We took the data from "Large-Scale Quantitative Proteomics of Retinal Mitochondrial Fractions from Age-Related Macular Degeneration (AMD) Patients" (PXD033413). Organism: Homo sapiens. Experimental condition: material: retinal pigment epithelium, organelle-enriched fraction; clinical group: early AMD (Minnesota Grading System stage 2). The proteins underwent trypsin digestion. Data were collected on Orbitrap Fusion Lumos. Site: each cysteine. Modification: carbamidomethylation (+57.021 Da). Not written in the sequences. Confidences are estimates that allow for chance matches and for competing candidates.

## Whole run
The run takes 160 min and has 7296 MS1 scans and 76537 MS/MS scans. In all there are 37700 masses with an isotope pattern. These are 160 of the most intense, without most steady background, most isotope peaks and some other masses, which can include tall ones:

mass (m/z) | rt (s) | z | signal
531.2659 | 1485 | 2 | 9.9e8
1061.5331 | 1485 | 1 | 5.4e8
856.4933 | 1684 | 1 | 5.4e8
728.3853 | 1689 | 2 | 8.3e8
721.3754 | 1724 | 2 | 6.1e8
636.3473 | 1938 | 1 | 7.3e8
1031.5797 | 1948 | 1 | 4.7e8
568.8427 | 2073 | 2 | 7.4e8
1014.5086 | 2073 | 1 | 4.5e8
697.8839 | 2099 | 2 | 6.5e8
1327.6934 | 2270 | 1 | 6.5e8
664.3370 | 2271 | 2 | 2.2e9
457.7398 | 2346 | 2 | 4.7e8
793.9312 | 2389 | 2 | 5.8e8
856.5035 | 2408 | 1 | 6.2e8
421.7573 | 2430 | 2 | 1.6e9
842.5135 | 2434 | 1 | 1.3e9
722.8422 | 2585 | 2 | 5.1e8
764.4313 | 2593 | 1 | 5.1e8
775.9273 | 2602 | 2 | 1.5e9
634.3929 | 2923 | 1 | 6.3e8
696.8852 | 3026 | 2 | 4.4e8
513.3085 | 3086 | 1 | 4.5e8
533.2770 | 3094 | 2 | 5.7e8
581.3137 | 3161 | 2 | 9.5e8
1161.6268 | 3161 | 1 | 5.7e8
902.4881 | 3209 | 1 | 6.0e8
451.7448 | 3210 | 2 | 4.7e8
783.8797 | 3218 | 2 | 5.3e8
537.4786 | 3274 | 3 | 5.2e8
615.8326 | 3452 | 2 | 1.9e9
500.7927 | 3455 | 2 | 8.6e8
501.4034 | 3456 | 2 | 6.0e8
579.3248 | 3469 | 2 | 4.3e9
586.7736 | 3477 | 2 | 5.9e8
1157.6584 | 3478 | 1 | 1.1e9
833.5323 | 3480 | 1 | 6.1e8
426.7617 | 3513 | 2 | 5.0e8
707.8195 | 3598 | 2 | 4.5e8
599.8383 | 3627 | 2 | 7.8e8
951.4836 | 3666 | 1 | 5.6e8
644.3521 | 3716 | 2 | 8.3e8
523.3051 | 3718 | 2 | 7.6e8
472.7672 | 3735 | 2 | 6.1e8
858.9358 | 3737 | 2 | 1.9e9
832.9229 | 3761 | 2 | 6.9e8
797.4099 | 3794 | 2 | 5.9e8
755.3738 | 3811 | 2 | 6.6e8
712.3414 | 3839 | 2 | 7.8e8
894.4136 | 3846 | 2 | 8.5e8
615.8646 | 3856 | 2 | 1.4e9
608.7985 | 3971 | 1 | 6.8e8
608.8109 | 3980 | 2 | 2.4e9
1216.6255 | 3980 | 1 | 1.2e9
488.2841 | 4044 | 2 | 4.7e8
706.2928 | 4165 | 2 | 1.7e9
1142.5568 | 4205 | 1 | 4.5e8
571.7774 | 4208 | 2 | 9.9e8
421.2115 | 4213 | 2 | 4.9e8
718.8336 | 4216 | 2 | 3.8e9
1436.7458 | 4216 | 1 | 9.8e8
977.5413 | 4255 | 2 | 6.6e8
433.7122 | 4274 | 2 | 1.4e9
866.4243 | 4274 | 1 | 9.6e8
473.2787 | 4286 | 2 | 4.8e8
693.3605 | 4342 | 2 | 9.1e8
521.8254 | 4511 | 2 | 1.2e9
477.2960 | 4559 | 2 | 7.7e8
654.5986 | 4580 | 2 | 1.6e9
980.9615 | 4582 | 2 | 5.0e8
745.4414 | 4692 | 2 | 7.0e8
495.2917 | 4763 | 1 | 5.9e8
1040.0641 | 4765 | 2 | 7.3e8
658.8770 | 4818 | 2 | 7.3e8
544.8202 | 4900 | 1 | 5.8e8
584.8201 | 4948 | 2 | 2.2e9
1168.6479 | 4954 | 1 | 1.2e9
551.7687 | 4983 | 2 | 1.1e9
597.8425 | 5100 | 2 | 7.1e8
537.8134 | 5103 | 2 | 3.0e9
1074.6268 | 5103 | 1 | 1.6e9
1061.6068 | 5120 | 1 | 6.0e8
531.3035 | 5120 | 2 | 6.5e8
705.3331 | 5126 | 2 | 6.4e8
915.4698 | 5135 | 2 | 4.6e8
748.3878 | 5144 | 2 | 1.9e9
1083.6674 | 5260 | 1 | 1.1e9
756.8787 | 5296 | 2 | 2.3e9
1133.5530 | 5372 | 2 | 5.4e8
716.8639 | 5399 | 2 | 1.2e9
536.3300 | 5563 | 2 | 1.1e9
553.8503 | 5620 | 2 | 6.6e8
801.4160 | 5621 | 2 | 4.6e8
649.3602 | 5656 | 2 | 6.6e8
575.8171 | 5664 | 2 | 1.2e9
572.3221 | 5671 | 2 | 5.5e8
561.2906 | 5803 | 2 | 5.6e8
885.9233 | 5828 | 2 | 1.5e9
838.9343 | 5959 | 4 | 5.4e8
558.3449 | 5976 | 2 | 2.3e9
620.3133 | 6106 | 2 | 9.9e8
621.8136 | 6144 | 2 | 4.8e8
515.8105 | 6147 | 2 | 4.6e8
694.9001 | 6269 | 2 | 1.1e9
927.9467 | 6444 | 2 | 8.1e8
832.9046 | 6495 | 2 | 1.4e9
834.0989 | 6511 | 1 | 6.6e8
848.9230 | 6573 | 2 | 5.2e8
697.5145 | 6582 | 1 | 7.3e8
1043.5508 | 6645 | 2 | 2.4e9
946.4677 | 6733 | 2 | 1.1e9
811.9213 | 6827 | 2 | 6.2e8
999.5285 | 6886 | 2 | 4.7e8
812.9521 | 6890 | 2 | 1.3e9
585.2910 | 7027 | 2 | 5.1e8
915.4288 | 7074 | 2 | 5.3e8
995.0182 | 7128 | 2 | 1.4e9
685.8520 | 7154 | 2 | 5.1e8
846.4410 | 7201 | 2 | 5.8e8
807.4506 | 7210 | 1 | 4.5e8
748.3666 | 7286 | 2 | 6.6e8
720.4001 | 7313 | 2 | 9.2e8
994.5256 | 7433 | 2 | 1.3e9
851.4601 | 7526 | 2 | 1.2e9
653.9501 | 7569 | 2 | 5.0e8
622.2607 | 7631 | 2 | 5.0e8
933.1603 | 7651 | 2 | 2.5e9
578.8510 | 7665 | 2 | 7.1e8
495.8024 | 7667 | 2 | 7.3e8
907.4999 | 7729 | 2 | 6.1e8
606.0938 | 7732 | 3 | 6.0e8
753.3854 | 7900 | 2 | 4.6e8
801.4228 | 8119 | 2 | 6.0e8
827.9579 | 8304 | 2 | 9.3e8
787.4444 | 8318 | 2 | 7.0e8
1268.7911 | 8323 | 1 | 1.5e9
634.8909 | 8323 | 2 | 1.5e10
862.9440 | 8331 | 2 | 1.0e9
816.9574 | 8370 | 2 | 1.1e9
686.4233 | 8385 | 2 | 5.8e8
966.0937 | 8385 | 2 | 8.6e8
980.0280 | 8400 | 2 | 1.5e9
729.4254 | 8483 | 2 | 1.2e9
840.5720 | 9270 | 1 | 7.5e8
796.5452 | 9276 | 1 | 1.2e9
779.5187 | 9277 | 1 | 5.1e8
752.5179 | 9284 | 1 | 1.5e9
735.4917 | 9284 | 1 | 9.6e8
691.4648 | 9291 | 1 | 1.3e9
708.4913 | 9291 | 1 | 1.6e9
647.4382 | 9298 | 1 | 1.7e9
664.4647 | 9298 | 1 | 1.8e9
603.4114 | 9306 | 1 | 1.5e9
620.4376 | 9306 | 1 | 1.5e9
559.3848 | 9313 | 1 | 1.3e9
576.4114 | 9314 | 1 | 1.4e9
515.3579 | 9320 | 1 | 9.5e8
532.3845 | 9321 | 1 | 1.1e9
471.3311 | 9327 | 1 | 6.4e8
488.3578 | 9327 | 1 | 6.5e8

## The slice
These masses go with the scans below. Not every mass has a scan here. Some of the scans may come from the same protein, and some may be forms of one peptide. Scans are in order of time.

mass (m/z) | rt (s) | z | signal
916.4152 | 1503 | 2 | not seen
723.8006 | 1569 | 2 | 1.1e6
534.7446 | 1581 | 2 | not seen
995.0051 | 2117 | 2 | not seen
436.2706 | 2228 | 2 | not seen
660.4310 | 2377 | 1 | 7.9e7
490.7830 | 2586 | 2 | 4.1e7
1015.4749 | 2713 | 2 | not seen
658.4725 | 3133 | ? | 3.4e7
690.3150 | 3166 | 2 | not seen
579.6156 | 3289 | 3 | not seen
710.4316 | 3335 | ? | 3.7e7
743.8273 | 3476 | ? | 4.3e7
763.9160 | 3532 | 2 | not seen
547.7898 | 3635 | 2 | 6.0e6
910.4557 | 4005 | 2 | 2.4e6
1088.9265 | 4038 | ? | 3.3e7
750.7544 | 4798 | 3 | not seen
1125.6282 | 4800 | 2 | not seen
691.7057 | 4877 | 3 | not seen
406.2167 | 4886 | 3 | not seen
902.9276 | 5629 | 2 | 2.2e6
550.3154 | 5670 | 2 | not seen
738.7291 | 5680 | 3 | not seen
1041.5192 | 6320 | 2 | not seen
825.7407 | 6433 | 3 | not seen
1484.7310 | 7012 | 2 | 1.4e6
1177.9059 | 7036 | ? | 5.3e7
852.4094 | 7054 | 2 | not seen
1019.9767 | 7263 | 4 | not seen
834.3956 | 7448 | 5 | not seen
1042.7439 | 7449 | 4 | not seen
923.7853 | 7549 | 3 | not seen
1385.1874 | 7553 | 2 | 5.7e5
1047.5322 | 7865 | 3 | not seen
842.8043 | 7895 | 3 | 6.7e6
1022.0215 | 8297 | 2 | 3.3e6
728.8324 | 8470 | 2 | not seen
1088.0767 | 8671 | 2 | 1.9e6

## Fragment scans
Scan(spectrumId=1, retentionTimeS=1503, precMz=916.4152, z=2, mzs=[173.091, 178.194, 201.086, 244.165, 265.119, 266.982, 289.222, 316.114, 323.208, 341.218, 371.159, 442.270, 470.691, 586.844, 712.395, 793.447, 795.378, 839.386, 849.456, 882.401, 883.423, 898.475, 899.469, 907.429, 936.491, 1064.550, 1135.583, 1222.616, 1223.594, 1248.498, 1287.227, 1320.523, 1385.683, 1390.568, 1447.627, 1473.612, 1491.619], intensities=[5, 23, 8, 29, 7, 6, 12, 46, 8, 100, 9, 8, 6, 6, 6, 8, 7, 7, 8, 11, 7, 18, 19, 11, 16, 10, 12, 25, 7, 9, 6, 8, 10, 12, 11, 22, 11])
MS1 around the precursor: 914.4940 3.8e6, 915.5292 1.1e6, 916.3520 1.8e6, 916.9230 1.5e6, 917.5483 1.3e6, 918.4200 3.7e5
Best hit: AEDMYSAQSHQAATPPK - 0.99
Annotation:
173.091 a2
201.086 b2
244.165 y2
316.114 b3
323.208 y3-H2O
341.218 y3
442.270 y4
712.395 y7
849.456 y8
936.491 y9
1064.550 y10
1135.583 y11
1222.616 y12
1248.498 b11
1385.683 y13
1390.568 b13
1473.612 b14-H2O
1491.619 b14

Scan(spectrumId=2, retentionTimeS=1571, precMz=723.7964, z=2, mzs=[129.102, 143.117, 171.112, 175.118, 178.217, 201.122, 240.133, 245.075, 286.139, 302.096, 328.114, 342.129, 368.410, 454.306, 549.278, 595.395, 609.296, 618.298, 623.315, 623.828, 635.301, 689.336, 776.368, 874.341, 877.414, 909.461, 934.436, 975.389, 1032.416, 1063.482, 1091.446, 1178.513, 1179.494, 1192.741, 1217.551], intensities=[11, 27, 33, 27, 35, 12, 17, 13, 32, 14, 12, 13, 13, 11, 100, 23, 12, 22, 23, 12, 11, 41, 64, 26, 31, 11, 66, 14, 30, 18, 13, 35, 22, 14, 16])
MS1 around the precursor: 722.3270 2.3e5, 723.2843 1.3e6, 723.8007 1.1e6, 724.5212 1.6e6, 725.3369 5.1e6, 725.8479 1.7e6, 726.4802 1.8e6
Best hit: VADEGTSAS(+79.97)PGGYR - 0.99
Annotation:
143.117 a2
171.112 b2
175.118 y1
245.075 internal-DE
286.139 b3
302.096 internal-DEG
549.278 y5
618.298 y6-H3PO4
689.336 y7-H3PO4
776.368 y8-H3PO4
874.341 y8
877.414 y9-H3PO4
934.436 y10-H3PO4
975.389 y9
1032.416 y10
1063.482 y11-H3PO4
1178.513 y12-H3PO4

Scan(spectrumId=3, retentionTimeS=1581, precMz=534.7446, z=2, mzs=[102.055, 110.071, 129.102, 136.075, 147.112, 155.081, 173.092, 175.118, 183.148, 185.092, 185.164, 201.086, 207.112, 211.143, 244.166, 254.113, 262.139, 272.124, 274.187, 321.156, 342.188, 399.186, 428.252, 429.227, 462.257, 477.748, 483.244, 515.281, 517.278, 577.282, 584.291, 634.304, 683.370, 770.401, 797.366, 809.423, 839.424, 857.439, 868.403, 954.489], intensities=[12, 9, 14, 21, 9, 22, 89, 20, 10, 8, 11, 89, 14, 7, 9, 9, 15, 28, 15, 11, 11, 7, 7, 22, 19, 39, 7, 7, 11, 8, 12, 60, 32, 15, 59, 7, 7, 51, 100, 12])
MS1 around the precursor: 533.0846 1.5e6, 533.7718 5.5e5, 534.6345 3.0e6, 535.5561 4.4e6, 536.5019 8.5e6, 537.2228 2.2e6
Best hit: AEAYGDSLDK - 0.99
Annotation:
102.055 imm(E)
129.102 y1-H2O
136.075 imm(Y)
147.112 y1
173.092 a2
201.086 b2
254.113 b3-H2O
262.139 y2
272.124 b3
399.186 y7++
462.257 y4
577.282 y5
634.304 y6
797.366 y7
868.403 y8

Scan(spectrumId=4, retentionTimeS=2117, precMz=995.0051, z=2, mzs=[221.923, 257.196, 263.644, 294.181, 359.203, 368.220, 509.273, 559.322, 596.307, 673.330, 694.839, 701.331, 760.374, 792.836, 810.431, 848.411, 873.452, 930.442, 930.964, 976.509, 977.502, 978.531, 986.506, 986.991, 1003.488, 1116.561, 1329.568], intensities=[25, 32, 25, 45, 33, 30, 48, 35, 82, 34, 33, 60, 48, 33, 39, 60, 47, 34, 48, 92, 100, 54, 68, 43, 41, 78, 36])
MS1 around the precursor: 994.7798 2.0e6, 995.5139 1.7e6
Best hit: KKGGEMEILNNTDNQGIK - 0.90
Annotation:
257.196 b2
559.322 y5
760.374 b7
873.452 b8
930.964 y17++
986.506 parent-NH3++
1003.488 y9
1116.561 y10

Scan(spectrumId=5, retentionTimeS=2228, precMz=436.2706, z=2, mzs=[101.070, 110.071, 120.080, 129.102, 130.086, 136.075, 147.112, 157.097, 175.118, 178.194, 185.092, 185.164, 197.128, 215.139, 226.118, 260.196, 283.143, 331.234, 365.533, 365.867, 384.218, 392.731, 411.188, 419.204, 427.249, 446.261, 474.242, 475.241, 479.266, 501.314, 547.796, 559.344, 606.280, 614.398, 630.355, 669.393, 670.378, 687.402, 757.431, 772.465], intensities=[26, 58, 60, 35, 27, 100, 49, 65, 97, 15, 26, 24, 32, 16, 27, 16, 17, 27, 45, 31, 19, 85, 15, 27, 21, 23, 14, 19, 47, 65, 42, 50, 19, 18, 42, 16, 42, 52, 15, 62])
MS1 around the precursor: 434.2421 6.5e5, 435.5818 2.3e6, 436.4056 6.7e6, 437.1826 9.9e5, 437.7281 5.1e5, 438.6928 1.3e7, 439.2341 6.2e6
Best hit: VGTLQVVR - 0.95
Annotation:
101.070 imm(Q)
129.102 a2
157.097 b2
175.118 y1
501.314 y4
614.398 y5
772.465 y7
Likely also present: SPQLDALK, 2+, precursor 436.25. Ions: y1 147.112, b2 185.092, y2 260.196, y3 331.234, y4 446.261, y5 559.344, y6 687.402

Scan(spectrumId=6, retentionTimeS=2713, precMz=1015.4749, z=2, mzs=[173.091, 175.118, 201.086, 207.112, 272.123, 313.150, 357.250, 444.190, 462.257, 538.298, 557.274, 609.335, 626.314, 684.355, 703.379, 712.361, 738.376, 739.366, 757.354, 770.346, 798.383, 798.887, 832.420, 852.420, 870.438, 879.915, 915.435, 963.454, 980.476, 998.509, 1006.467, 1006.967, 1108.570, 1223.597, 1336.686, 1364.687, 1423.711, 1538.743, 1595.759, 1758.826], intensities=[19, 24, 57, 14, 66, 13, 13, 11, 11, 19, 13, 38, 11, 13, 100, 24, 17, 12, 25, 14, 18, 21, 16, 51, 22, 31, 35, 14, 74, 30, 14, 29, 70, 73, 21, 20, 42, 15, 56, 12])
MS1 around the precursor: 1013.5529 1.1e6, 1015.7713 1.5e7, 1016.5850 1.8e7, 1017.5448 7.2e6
Against scan 3, this peptide measures about 961.46 Da heavier. Shared peaks include scan 3's b2 and b3. Shifted by that mass: scan 3's y1 to 1108.570 (y9 here), y2 to 1223.597 (y10 here), y4 to 1423.711 (y12 here), y5 to 1538.743 (y13 here), y6 to 1595.759 (y14 here).
Best hit: AEAYGDSLDKQNEASYLR - 0.99
Annotation:
173.091 a2
175.118 y1
201.086 b2
272.123 b3
538.298 y4
609.335 y5
712.361 y12++
738.376 y6
798.383 y14++
798.887 y14++ isotope
852.420 y7
879.915 y15++
915.435 y16++
963.454 y8-NH3
980.476 y8
1006.467 parent-H2O++
1006.967 parent-NH3++
1108.570 y9
1223.597 y10
1336.686 y11
1423.711 y12
1538.743 y13
1595.759 y14
1758.826 y15

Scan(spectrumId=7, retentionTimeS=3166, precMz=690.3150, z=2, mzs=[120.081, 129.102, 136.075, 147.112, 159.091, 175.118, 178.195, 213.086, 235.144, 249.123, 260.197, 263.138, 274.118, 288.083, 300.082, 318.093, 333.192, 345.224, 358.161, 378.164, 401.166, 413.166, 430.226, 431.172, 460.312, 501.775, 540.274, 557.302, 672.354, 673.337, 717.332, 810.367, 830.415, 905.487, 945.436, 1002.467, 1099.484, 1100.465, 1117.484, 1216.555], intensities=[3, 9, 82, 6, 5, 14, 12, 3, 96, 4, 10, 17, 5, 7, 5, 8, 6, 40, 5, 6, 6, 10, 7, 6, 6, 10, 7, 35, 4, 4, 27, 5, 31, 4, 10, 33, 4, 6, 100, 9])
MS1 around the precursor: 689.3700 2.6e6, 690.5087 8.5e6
Best hit: YVDGDLCPDGIR - 0.99
Annotation:
136.075 imm(Y)
175.118 y1
213.086 internal-PD
235.144 a2
263.138 b2
288.083 internal-DGD
345.224 y3
378.164 b3
401.166 internal-DGDL
540.274 y5-NH3
557.302 y5
717.332 y6
830.415 y7
945.436 y8
1002.467 y9
1099.484 y10-H2O
1100.465 y10-NH3
1117.484 y10
1216.555 y11

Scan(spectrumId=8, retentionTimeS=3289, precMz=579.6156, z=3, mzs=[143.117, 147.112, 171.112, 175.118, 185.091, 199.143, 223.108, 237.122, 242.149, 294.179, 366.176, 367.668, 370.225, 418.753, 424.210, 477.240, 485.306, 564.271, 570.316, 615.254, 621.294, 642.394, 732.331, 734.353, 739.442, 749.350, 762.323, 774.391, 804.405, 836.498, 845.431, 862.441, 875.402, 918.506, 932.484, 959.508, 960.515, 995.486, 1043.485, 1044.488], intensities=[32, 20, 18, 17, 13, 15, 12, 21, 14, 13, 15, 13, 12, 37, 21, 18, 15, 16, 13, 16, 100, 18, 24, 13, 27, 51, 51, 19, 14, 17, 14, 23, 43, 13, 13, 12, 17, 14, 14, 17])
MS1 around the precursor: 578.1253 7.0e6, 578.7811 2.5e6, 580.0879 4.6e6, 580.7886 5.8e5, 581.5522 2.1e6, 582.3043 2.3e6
Best hit: TFNHN(+0.98)FILQGSSTNR - 0.50; else TFN(+0.98)HNFILQGSSTNR - 0.45
The site of the modification is ambiguous.
Annotation, taking the likeliest candidate:
175.118 y1
242.149 internal-LQ
366.176 y7-H2O++
477.240 y4
564.271 y5
615.254 b5
621.294 y6
732.331 y7-NH3
749.350 y7
762.323 b6
862.441 y8
875.402 b7

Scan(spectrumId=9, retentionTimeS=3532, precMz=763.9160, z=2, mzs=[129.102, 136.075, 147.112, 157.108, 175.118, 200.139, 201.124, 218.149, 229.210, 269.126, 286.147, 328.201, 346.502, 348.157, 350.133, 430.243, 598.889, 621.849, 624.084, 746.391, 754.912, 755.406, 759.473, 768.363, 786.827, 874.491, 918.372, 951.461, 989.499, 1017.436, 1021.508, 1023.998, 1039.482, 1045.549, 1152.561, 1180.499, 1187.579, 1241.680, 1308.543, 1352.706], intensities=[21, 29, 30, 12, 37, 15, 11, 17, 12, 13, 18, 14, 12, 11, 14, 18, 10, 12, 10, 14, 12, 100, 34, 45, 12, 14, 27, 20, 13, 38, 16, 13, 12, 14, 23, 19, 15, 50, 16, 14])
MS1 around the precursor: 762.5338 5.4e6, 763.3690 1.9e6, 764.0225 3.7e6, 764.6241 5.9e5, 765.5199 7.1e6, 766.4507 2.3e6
Best hit: REPVGNDVATILSR - 0.90
Annotation:
157.108 y1-H2O
175.118 y1
201.124 internal-LS
269.126 b2-NH3
286.147 b2
754.912 parent-H2O++
755.406 parent-NH3++
759.473 y7
768.363 b7
874.491 y8
1021.508 b10-H2O
1045.549 y10
1241.680 y12
1352.706 b13

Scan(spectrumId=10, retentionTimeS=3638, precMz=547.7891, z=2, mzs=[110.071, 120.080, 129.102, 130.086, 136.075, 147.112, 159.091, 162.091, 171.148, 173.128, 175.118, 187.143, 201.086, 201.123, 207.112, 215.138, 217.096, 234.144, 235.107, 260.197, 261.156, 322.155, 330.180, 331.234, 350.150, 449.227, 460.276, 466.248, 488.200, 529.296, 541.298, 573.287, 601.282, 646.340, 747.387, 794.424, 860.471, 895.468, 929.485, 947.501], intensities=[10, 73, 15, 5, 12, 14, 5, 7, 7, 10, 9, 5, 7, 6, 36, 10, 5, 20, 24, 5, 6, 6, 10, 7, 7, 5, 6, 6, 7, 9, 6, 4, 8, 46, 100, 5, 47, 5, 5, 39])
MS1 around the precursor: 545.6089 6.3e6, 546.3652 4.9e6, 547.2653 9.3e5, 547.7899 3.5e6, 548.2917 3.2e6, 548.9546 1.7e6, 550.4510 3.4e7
Best hit: FSITGEEALK - 0.99
Annotation:
120.080 imm(F)
129.102 y1-H2O
130.086 y1-NH3
147.112 y1
173.128 internal-SI-CO
187.143 internal-IT-CO
201.086 internal-EA
201.123 internal-SI
207.112 a2
215.138 internal-IT
217.096 b2-H2O
235.107 b2
260.197 y2
330.180 b3-H2O
331.234 y3
460.276 y4
646.340 y6
747.387 y7
860.471 y8
929.485 y9-H2O
947.501 y9

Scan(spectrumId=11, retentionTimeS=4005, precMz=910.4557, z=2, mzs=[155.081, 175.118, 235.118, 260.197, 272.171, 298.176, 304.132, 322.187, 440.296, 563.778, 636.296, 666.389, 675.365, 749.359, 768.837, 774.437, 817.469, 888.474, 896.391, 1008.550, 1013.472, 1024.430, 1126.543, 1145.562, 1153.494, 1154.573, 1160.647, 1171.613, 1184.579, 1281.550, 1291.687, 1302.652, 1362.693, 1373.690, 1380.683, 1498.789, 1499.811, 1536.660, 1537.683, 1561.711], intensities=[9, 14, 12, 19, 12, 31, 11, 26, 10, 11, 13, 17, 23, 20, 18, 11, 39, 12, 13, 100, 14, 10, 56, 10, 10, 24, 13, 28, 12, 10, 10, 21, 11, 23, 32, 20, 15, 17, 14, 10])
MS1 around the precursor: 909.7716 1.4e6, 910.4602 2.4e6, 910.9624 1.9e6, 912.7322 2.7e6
Best hit: LTTMAMYPHVTQADLK - 0.90
Annotation:
260.197 y2
298.176 b3-H2O
304.132 internal-TMA
675.365 y6
774.437 y7
1008.550 y9
1171.613 y10
1302.652 y11
1373.690 y12

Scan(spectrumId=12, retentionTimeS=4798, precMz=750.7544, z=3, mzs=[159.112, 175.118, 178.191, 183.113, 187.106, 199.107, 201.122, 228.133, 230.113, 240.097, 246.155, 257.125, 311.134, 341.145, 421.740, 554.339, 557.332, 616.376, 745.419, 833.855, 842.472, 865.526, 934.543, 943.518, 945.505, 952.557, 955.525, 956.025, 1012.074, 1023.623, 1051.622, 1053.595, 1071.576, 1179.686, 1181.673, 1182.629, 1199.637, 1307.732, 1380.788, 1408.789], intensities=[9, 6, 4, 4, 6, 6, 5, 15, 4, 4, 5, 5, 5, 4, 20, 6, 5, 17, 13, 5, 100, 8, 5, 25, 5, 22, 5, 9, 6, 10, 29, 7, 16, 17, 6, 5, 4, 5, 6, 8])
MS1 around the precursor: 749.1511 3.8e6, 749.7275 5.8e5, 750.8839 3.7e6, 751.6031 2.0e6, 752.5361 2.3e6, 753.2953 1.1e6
Best hit: GAVLGRPTLSVQQTPEGSLLAR - 0.99
Annotation:
159.112 internal-SV-CO
175.118 y1
183.113 internal-LS-H2O
187.106 internal-SV
199.107 internal-PT
201.122 internal-LS
228.133 b3
230.113 internal-QT
246.155 y2
257.125 internal-QQ
421.740 y8++
554.339 b6
616.376 y6
745.419 y7
842.472 y8
865.526 b9
934.543 b10-H2O
943.518 y9
952.557 b10
955.525 y18++
956.025 y18++ isotope
1012.074 y19++
1023.623 a11
1051.622 b11
1071.576 y10
1179.686 b12
1199.637 y11
1307.732 b13
1380.788 a14
1408.789 b14

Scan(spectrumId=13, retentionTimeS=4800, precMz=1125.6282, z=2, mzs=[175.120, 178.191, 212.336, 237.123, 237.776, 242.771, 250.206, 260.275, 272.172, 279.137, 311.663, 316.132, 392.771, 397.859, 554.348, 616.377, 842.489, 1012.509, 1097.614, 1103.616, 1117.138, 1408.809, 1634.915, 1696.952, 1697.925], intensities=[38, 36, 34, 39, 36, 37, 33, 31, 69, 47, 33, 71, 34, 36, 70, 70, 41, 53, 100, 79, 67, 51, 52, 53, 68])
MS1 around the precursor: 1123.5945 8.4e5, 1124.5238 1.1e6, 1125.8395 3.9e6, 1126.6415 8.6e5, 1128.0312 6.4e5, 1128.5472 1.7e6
The same neutral mass as scan 12, in a different charge state and at about the same time. Shared peaks include that scan's b6, b14, y1, y6 and y8.
Best hit: GAVLGRPTLSVQQTPEGSLLAR - 0.60
Annotation:
175.120 y1
554.348 b6
616.377 y6
842.489 y8
1117.138 parent-NH3++
1408.809 b14
1634.915 b16
1696.952 y16

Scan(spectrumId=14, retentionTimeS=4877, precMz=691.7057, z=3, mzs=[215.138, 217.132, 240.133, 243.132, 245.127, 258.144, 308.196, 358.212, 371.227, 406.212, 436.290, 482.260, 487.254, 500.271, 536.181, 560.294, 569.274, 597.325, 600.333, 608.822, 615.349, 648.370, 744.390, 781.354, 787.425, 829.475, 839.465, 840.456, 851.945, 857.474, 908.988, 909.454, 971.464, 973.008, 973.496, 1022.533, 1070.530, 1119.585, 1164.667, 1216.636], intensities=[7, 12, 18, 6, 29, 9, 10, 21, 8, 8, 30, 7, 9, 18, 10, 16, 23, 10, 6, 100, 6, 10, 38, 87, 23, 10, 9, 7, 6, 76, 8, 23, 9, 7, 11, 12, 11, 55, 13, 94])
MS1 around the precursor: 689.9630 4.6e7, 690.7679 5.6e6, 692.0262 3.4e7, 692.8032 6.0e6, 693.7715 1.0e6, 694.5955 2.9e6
Best hit: KEIEPFLPPLKPDYCVK - 0.99
Annotation:
215.138 internal-EI-CO
217.132 internal-PF-CO
240.133 b2-H2O
243.132 internal-EI
245.127 internal-PF
258.144 b2
308.196 internal-LPP
358.212 internal-PFL
371.227 b3
406.212 y3
436.290 internal-PPLK
482.260 b4-H2O
487.254 internal-IEPF
500.271 b4
536.181 internal-PDYC
560.294 y9++
569.274 y4
597.325 b5
608.822 y10++
648.370 internal-PPLKPD
744.390 b6
781.354 y6
787.425 y13++
829.475 a7
839.465 b7-H2O
840.456 b7-NH3
851.945 y14++
857.474 b7
909.454 y7
973.008 y16++
1022.533 y8
1119.585 y9
1164.667 b10
1216.636 y10

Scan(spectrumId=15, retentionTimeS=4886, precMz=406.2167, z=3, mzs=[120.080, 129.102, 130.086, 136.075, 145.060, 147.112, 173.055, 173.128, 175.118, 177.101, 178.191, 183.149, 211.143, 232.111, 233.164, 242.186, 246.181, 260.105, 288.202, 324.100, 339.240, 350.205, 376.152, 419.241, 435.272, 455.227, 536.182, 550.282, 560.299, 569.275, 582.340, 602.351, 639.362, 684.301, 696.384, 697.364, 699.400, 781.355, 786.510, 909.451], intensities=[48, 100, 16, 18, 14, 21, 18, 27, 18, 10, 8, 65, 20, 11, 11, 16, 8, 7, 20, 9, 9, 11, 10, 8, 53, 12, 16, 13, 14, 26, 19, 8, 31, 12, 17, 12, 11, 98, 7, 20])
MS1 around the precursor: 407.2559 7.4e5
Against scan 14, this peptide measures about 856.47 Da lighter. The peaks in common include scan 14's y4, y6, y7 and y9++.
Best hit: PPLKPDYCVK - 0.99
Annotation:
129.102 y1-H2O
130.086 y1-NH3
136.075 imm(Y)
147.112 y1
177.101 b2-H2O
246.181 y2
339.240 internal-PLK
376.152 internal-PDY
455.227 y7++
536.182 internal-PDYC
560.299 y9++
569.275 y4
684.301 y5
781.355 y6
909.451 y7

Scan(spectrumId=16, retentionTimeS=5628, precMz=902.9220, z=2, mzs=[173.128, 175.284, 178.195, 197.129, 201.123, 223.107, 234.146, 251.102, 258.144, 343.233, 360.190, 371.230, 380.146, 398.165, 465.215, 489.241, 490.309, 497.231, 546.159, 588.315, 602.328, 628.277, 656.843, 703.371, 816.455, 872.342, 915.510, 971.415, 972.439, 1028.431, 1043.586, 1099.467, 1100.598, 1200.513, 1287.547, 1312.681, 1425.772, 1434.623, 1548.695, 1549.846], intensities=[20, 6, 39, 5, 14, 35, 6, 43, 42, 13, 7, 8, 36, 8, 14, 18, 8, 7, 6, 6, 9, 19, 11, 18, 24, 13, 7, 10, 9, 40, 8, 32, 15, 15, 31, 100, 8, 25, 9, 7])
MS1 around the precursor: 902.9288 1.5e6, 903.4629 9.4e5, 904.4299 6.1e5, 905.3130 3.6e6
Best hit: SLGLFSTAGVEDYCASK - 0.99
Annotation:
173.128 a2
201.123 b2
234.146 y2
258.144 b3
343.233 a4
371.230 b4
465.215 y4
628.277 y5
872.342 y7
915.510 b10-H2O
971.415 y8
1028.431 y9
1099.467 y10
1200.513 y11
1287.547 y12
1434.623 y13

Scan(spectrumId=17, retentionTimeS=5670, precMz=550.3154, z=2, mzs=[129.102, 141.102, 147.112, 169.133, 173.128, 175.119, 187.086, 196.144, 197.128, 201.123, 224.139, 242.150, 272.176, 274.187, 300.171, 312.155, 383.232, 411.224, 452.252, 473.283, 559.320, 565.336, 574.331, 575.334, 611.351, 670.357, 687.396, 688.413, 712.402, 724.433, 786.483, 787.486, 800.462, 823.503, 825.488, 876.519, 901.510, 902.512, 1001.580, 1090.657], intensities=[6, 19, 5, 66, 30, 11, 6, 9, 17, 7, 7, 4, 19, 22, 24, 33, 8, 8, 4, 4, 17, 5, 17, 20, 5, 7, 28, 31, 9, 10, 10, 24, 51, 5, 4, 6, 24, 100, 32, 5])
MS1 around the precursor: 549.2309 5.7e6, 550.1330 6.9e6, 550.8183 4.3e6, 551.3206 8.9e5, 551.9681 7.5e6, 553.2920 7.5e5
Best hit: LWLQGIDVR - 0.99
Annotation:
175.119 y1
272.176 a2
274.187 y2
300.171 b2
559.320 y5
670.357 y6-NH3
800.462 y7

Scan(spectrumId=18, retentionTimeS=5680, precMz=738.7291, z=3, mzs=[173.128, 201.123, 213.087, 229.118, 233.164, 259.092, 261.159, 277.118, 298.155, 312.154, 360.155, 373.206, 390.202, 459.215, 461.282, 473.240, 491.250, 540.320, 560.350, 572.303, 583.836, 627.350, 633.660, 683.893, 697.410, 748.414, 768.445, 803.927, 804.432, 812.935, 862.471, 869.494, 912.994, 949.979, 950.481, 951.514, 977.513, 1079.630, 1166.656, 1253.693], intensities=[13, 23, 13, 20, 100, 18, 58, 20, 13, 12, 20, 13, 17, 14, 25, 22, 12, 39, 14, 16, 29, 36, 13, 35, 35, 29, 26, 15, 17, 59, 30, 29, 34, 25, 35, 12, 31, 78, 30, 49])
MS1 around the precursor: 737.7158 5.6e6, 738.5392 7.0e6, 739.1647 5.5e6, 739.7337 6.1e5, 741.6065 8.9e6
Best hit: SLMSQAVKDN(+0.98)RILVAADQPR at M+1 - 0.25
Annotation:
173.128 a2
201.123 b2
627.350 y11++
869.494 y8
1253.693 y11

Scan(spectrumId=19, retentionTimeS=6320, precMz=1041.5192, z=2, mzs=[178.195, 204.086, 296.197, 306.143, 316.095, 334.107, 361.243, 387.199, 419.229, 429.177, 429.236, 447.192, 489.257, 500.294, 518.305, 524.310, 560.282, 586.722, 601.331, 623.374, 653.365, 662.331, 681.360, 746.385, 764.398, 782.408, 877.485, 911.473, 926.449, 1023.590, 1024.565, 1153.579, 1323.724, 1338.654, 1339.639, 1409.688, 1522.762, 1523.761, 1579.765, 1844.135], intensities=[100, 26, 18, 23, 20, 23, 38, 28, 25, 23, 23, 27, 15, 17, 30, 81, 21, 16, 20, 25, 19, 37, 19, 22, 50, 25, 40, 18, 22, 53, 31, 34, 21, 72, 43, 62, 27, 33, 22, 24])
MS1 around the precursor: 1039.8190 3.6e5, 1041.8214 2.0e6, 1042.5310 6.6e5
Best hit: MDSLLIAGQINTYCQNIK - 0.90
Annotation:
316.095 b3-H2O
334.107 b3
429.177 b4-H2O
429.236 internal-DSLL
447.192 b4
560.282 b5
662.331 y5
911.473 b9-H2O
926.449 y7
1024.565 b10-H2O
1153.579 y9
1338.654 y11
1409.688 y12
1522.762 y13
1523.761 y13 isotope

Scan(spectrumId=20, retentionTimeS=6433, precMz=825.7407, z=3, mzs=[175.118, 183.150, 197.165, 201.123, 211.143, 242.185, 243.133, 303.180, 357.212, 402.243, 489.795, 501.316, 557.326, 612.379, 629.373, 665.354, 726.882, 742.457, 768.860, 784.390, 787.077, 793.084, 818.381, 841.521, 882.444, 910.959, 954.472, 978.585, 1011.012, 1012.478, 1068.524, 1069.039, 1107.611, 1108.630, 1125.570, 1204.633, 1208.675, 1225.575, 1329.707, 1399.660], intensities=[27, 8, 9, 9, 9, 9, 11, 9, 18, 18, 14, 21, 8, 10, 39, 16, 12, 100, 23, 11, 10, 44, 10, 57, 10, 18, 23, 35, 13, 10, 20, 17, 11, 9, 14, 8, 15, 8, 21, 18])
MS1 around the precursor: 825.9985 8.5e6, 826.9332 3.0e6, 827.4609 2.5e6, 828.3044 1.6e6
Best hit: KLDLSGLT(+79.97)DDETEHVLQVVQR - 0.90
Annotation:
175.118 y1
201.123 internal-LS
242.185 b2
303.180 y2
357.212 b3
402.243 y3
489.795 y8++
501.316 y4
557.326 b5
629.373 y5
726.882 y12++
742.457 y6
768.860 b14-H3PO4++
784.390 y13++
793.084 parent-H3PO4+++
841.521 y7
882.444 y15-H3PO4++
910.959 y16-H3PO4++
954.472 y17-H3PO4++
978.585 y8
1011.012 y18-H3PO4++
1068.524 y19-H3PO4++
1107.611 y9
1208.675 y10
1399.660 b13-H3PO4

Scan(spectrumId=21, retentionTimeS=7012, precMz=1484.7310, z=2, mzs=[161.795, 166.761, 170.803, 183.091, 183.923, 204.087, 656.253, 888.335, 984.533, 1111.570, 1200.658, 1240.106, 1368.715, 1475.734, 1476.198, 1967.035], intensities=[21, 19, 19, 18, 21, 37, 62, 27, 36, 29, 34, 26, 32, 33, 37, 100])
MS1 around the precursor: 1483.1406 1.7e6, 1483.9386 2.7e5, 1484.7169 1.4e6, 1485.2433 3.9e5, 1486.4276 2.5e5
Best hit: TMPAEGADDIPGPVTWEPRPENSIFLK at M+1 - 0.60
Annotation:
888.335 b9
1200.658 y10
1475.734 parent-NH3++
1967.035 y17

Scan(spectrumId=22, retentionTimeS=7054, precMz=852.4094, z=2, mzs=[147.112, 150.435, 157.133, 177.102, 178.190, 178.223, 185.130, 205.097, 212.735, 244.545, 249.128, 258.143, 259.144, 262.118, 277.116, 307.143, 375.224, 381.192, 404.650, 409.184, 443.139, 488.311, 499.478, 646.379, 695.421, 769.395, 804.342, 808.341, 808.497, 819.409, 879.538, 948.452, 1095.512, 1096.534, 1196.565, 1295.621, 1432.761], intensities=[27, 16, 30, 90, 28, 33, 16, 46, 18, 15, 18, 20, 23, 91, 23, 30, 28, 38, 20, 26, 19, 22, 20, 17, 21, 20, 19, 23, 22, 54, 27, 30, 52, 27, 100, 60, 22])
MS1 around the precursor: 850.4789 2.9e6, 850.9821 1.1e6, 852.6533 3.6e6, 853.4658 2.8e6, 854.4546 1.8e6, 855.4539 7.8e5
Best hit: GFGFVTFESEDIVEK - 0.99
Annotation:
147.112 y1
177.102 a2
205.097 b2
258.143 y2-H2O
262.118 b3
277.116 internal-FE
375.224 y3
381.192 a4
409.184 b4
488.311 y4
819.409 y7
948.452 y8
1095.512 y9
1196.565 y10
1295.621 y11

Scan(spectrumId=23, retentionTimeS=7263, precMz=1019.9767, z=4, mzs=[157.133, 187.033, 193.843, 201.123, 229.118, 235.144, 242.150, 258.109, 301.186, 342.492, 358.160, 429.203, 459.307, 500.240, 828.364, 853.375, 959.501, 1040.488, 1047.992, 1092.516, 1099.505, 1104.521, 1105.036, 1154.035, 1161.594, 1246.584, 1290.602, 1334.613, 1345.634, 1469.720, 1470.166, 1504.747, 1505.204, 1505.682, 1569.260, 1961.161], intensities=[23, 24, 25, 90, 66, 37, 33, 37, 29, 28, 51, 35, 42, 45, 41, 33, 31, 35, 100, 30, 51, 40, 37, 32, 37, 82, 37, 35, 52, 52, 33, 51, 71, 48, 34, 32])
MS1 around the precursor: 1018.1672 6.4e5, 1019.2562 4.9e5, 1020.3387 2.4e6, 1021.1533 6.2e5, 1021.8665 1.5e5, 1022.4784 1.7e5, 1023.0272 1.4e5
Best hit: DLEAADAAALQAGN(+0.98)GEEEILPHCNLQVFTYTCDVGKR - 0.20; else DLEAADAAALQAGNGEEEILPHCN(+0.98)LQVFTYTCDVGKR - 0.15
The site of the modification is ambiguous.
Annotation, taking the likeliest candidate:
201.123 a2
229.118 b2
242.150 internal-LQ
258.109 internal-AAD
358.160 b3
429.203 b4
459.307 y4
500.240 b5
828.364 b9
1047.992 y17++
1099.505 y9
1104.521 y18++
1246.584 y10
1345.634 y11

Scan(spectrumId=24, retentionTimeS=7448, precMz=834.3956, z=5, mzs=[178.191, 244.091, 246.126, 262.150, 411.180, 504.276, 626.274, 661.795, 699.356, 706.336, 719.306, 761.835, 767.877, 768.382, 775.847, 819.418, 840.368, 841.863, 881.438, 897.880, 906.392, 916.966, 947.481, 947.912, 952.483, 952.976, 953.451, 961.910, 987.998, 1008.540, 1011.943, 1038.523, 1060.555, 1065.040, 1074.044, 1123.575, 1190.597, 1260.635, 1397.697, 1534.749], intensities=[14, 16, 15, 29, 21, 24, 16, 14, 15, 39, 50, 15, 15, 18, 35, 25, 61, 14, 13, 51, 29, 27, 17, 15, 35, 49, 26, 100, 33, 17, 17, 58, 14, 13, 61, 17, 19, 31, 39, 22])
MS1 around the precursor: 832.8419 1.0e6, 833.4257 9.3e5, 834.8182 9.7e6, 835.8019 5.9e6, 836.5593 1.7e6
Best hit: CIHSGTDETHLADLEDQVATAAAQVHHAELQISDIESR - 0.99
Annotation:
244.091 internal-DQ
246.126 a2
262.150 y2
411.180 b3
504.276 y4
626.274 b11++
661.795 b12++
699.356 y12++
706.336 y6
719.306 b13++
767.877 y13++
768.382 y13++ isotope
775.847 b14++
819.418 y7
840.368 b15++
881.438 y15++
897.880 b16++
916.966 y16++
947.481 y8
952.483 y17++
961.910 b17++
987.998 y18++
1038.523 y19++
1060.555 y9
1065.040 y20-H2O++
1074.044 y20++
1123.575 y21++
1260.635 y11
1397.697 y12
1534.749 y13

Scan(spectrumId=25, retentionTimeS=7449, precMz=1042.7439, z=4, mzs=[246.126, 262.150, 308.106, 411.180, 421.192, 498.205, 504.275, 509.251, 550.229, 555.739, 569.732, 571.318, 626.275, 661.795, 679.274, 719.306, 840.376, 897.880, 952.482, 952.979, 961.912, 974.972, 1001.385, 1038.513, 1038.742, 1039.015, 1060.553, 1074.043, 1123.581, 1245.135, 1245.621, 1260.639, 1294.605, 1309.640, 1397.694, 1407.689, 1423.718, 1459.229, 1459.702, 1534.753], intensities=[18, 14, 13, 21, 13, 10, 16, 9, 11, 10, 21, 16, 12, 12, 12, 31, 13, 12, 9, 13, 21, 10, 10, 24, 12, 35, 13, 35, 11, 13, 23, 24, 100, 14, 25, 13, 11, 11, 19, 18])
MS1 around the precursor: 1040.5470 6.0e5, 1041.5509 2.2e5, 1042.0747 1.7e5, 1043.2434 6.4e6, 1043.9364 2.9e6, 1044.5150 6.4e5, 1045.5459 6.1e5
Same neutral mass as scan 24, at another charge and at about the same time. The peaks in common include scan 24's y9, y11, y12, y13, y17++, y19++, y20++ and y21++.
Best hit: CIHSGTDETHLADLEDQVATAAAQVHHAELQISDIESR - 0.99
Annotation:
246.126 a2
262.150 y2
411.180 b3
498.205 b4
504.275 y4
569.732 b10++
626.275 b11++
661.795 b12++
719.306 b13++
840.376 b15++
897.880 b16++
952.482 y17++
952.979 y17++ isotope
961.912 b17++
1001.385 b9
1038.513 y19++
1039.015 y19++ isotope
1060.553 y9
1074.043 y20++
1123.581 y21++
1245.135 y23++
1260.639 y11
1309.640 y24++
1397.694 y12
1423.718 y26++
1459.229 y27++
1534.753 y13
Likely also present: CFIEEIPDETMVIGNYR, 2+, precursor 1043.48. Ions: b2 308.106, b3 421.192, b4 550.229, b5 679.274, y11 1294.605, y12 1407.689

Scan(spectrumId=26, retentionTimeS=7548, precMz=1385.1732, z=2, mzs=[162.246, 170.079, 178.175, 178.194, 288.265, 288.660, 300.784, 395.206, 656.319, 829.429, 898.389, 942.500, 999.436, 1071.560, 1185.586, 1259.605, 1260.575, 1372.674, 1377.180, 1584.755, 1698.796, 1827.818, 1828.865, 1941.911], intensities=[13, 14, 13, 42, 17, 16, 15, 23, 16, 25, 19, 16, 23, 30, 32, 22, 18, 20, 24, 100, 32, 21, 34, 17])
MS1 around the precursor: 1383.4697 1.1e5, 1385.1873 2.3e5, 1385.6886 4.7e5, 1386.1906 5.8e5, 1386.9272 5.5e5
Best hit: KLSEEEILENPDLFLTSEATDYGR - 0.90
Annotation:
395.206 y3
829.429 b7
898.389 y8
942.500 b8
999.436 y9
1071.560 b9
1185.586 b10
1259.605 y11
1372.674 y12
1584.755 y14
1698.796 y15
1827.818 y16

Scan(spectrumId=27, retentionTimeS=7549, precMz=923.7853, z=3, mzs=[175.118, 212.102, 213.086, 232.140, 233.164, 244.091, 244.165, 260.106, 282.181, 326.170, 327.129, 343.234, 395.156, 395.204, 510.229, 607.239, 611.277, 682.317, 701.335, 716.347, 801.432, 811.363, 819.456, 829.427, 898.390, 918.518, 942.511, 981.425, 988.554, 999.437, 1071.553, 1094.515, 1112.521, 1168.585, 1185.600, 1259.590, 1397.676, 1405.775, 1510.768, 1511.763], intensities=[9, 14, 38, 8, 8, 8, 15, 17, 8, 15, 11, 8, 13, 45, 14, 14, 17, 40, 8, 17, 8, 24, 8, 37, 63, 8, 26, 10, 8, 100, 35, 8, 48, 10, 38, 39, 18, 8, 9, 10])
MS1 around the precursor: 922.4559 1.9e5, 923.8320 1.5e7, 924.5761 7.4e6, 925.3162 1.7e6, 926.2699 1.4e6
The same neutral mass as scan 26, in a different charge state and at about the same time. Recurring here: that scan's b7, b8, b9, b10, y3, y8, y9 and y11.
Best hit: KLSEEEILENPDLFLTSEATDYGR - 0.99
Annotation:
175.118 y1
212.102 internal-NP
213.086 internal-PD
232.140 y2
244.091 internal-EN
326.170 internal-PDL
327.129 internal-NPD
395.204 y3
510.229 y4
611.277 y5
682.317 y6
716.347 b6
801.432 a7
811.363 y7
829.427 b7
898.390 y8
942.511 b8
981.425 y9-H2O
999.437 y9
1071.553 b9
1094.515 y10-H2O
1112.521 y10
1168.585 b10-NH3
1185.600 b10
1259.590 y11
1397.676 b12
1510.768 b13
1511.763 b13 isotope

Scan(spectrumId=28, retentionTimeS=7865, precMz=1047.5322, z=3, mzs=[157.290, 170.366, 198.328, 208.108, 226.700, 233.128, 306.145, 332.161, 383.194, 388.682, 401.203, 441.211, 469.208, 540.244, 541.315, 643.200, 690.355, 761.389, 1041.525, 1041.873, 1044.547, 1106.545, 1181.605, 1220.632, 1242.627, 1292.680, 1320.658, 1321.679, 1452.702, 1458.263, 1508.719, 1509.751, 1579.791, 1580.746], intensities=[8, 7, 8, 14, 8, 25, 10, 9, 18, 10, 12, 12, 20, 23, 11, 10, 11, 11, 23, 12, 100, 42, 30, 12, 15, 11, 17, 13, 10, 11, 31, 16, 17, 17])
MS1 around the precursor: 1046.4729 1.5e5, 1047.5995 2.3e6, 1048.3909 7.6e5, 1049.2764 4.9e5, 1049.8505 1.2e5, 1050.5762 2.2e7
Best hit: QPPYAVNGLSLTTSGMDLLHPSVGYPATPR at M+1 - 0.60
Annotation:
208.108 b2-H2O
306.145 b3-NH3
332.161 internal-PYA
469.208 b4-NH3
540.244 b5-NH3
541.315 y5
761.389 y7
1041.525 parent-NH3+++
1044.547 y10
1181.605 y11
1242.627 y24++

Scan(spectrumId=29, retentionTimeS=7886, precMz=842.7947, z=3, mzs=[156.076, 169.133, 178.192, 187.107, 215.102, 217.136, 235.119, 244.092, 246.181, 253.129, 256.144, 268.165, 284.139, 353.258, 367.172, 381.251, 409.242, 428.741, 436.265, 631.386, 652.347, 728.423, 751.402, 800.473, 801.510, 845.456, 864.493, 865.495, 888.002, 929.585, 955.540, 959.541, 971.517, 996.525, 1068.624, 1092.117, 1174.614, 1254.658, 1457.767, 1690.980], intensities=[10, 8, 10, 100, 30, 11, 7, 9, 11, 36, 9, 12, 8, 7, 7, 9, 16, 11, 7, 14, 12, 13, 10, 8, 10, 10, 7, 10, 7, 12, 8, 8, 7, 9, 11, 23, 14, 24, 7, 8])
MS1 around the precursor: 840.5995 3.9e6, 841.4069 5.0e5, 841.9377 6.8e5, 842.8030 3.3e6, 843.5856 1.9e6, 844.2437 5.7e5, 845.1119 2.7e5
Best hit: DVEPGILLHGLKPWTQYAVYVK - 0.90
Annotation:
187.107 a2
215.102 b2
246.181 y2
268.165 internal-PGI
381.251 internal-PGIL
409.242 y3
436.265 internal-HGLK
631.386 internal-PGILLH
845.456 y14++
971.517 y8
1092.117 y19++
1254.658 y10

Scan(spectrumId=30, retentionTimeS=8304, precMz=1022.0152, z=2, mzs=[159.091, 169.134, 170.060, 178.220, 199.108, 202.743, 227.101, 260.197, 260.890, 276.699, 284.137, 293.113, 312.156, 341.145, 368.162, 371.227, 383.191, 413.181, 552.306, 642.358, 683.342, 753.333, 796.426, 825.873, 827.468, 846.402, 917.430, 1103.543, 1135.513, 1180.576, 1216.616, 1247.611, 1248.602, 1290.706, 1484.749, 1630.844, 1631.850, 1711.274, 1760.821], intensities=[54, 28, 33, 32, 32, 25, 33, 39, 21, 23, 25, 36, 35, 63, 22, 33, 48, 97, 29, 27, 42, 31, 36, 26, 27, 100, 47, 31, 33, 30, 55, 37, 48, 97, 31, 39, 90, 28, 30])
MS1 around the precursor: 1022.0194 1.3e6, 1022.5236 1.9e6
Best hit: WPEPENPNGLILMYEIK - 0.90
Annotation:
159.091 imm(W)
260.197 y2
284.137 b2
341.145 internal-PEN
371.227 y3-H2O
413.181 b3
552.306 y4
683.342 y5
753.333 b6
796.426 y6
1247.611 b11
1290.706 y11
1630.844 y14

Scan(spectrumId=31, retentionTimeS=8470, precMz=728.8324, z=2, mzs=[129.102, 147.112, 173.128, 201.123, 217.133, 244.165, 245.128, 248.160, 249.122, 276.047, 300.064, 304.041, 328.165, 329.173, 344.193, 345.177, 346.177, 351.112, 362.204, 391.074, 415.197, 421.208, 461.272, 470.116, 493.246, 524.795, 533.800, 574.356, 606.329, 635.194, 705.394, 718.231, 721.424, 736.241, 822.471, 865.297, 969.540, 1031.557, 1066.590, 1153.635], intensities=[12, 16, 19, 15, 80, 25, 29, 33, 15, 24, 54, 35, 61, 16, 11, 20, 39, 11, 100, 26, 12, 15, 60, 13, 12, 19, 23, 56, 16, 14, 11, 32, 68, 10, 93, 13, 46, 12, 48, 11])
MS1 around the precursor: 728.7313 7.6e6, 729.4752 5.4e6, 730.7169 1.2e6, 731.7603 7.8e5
Best hit: no reliable match

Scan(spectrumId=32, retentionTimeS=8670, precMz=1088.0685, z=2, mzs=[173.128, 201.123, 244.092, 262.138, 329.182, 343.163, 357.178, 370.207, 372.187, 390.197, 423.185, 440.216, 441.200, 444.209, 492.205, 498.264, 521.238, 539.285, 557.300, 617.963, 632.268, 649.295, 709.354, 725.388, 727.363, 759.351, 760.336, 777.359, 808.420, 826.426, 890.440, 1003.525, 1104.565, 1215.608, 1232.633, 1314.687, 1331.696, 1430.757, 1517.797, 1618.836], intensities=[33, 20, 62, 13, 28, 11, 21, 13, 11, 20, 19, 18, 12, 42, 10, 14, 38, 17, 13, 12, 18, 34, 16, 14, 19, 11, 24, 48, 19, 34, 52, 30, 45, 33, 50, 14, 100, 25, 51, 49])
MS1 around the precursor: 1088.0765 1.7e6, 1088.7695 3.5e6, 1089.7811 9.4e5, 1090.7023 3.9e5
Best hit: TVQDLTSVVQTLLQQMQDK - 0.99
Annotation:
173.128 a2
201.123 b2
244.092 internal-QD
262.138 y2
329.182 b3
343.163 internal-VQD
357.178 internal-QDL
370.207 internal-LQQ
372.187 y3-H2O
390.197 y3
444.209 b4
521.238 y4
539.285 b5-H2O
557.300 b5
632.268 y5-NH3
649.295 y5
727.363 b7-H2O
759.351 y6-H2O
760.336 y6-NH3
777.359 y6
826.426 b8-H2O
890.440 y7
1003.525 y8
1104.565 y9
1215.608 y10-NH3
1232.633 y10
1314.687 y11-NH3
1331.696 y11
1430.757 y12
1517.797 y13
1618.836 y14

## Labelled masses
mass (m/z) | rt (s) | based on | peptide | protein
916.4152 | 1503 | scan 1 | AEDMYSAQSHQAATPPK | GPRC5C
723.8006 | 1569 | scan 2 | VADEGTSAS(+79.97)PGGYR | MYRIP
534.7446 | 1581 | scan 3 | AEAYGDSLDK | MYRIP
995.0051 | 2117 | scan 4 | KKGGEMEILNNTDNQGIK | IQGAP2
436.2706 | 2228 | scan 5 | VGTLQVVR | MROH1
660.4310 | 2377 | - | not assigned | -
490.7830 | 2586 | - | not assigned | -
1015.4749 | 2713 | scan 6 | AEAYGDSLDKQNEASYLR | MYRIP
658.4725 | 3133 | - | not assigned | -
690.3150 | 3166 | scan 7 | YVDGDLCPDGIR | IGF2R
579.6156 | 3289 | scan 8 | TFNHN(+0.98)FILQGSSTNR (site uncertain) | MYRIP
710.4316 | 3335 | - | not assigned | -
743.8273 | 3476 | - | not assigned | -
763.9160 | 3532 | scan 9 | REPVGNDVATILSR | WASF3
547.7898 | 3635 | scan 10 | FSITGEEALK | MYRIP
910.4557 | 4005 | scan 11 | LTTMAMYPHVTQADLK | RHOT1
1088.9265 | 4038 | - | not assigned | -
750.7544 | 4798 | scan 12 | GAVLGRPTLSVQQTPEGSLLAR | PTPRS
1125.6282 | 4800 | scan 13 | GAVLGRPTLSVQQTPEGSLLAR (uncertain) | PTPRS, if the peptide is right
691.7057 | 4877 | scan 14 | KEIEPFLPPLKPDYCVK | RDH10
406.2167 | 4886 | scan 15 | PPLKPDYCVK | RDH10
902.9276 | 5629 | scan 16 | SLGLFSTAGVEDYCASK | RDH10
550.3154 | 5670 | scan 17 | LWLQGIDVR | PTPRM
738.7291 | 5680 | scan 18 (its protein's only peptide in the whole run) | SLMSQAVKDN(+0.98)RILVAADQPR at M+1 (only a guess) | DNAH3, if the peptide is right (rests on one peptide)
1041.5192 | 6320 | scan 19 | MDSLLIAGQINTYCQNIK | EIF3H
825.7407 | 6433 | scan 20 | KLDLSGLT(+79.97)DDETEHVLQVVQR | MYRIP
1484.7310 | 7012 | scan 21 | TMPAEGADDIPGPVTWEPRPENSIFLK at M+1 (uncertain) | IGF1R, if the peptide is right
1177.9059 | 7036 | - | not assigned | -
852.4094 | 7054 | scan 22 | GFGFVTFESEDIVEK | MSI1
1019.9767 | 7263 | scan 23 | DLEAADAAALQAGN(+0.98)GEEEILPHCNLQVFTYTCDVGKR (only a guess) | RDH10, if the peptide is right
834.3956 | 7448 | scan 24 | CIHSGTDETHLADLEDQVATAAAQVHHAELQISDIESR | MYRIP
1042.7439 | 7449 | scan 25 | CIHSGTDETHLADLEDQVATAAAQVHHAELQISDIESR | MYRIP
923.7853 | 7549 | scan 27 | KLSEEEILENPDLFLTSEATDYGR | RCN2
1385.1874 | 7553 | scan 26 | KLSEEEILENPDLFLTSEATDYGR | RCN2
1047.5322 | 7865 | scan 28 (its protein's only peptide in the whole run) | QPPYAVNGLSLTTSGMDLLHPSVGYPATPR at M+1 (uncertain) | OTX2, if the peptide is right (rests on one peptide)
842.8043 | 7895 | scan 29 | DVEPGILLHGLKPWTQYAVYVK | IGF1R
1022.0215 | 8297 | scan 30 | WPEPENPNGLILMYEIK | IGF1R
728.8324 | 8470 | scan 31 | not assigned | -
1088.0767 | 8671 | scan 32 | TVQDLTSVVQTLLQQMQDK | HSBP1

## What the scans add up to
- Scans 2, 3, 6, 8, 10, 20, 24 and 25: 7 peptides of Rab effector MyRIP (MYRIP, Q8NFW9). These scans cover residues 4-24, 209-226, 272-285, 297-306, 724-761 and 823-837 of its 859 residues.
- Scans 14, 15 and 16: 3 peptides of Retinol dehydrogenase 10 (RDH10, Q8IZV5). These scans cover residues 198-214 and 258-274 of its 341 residues. Scan 23 may belong here too.
- Scans 29 and 30: 2 peptides of Insulin-like growth factor 1 receptor (IGF1R, P08069). These scans cover residues 561-582 and 852-868 of its 1367 residues. Scan 21 may belong here too.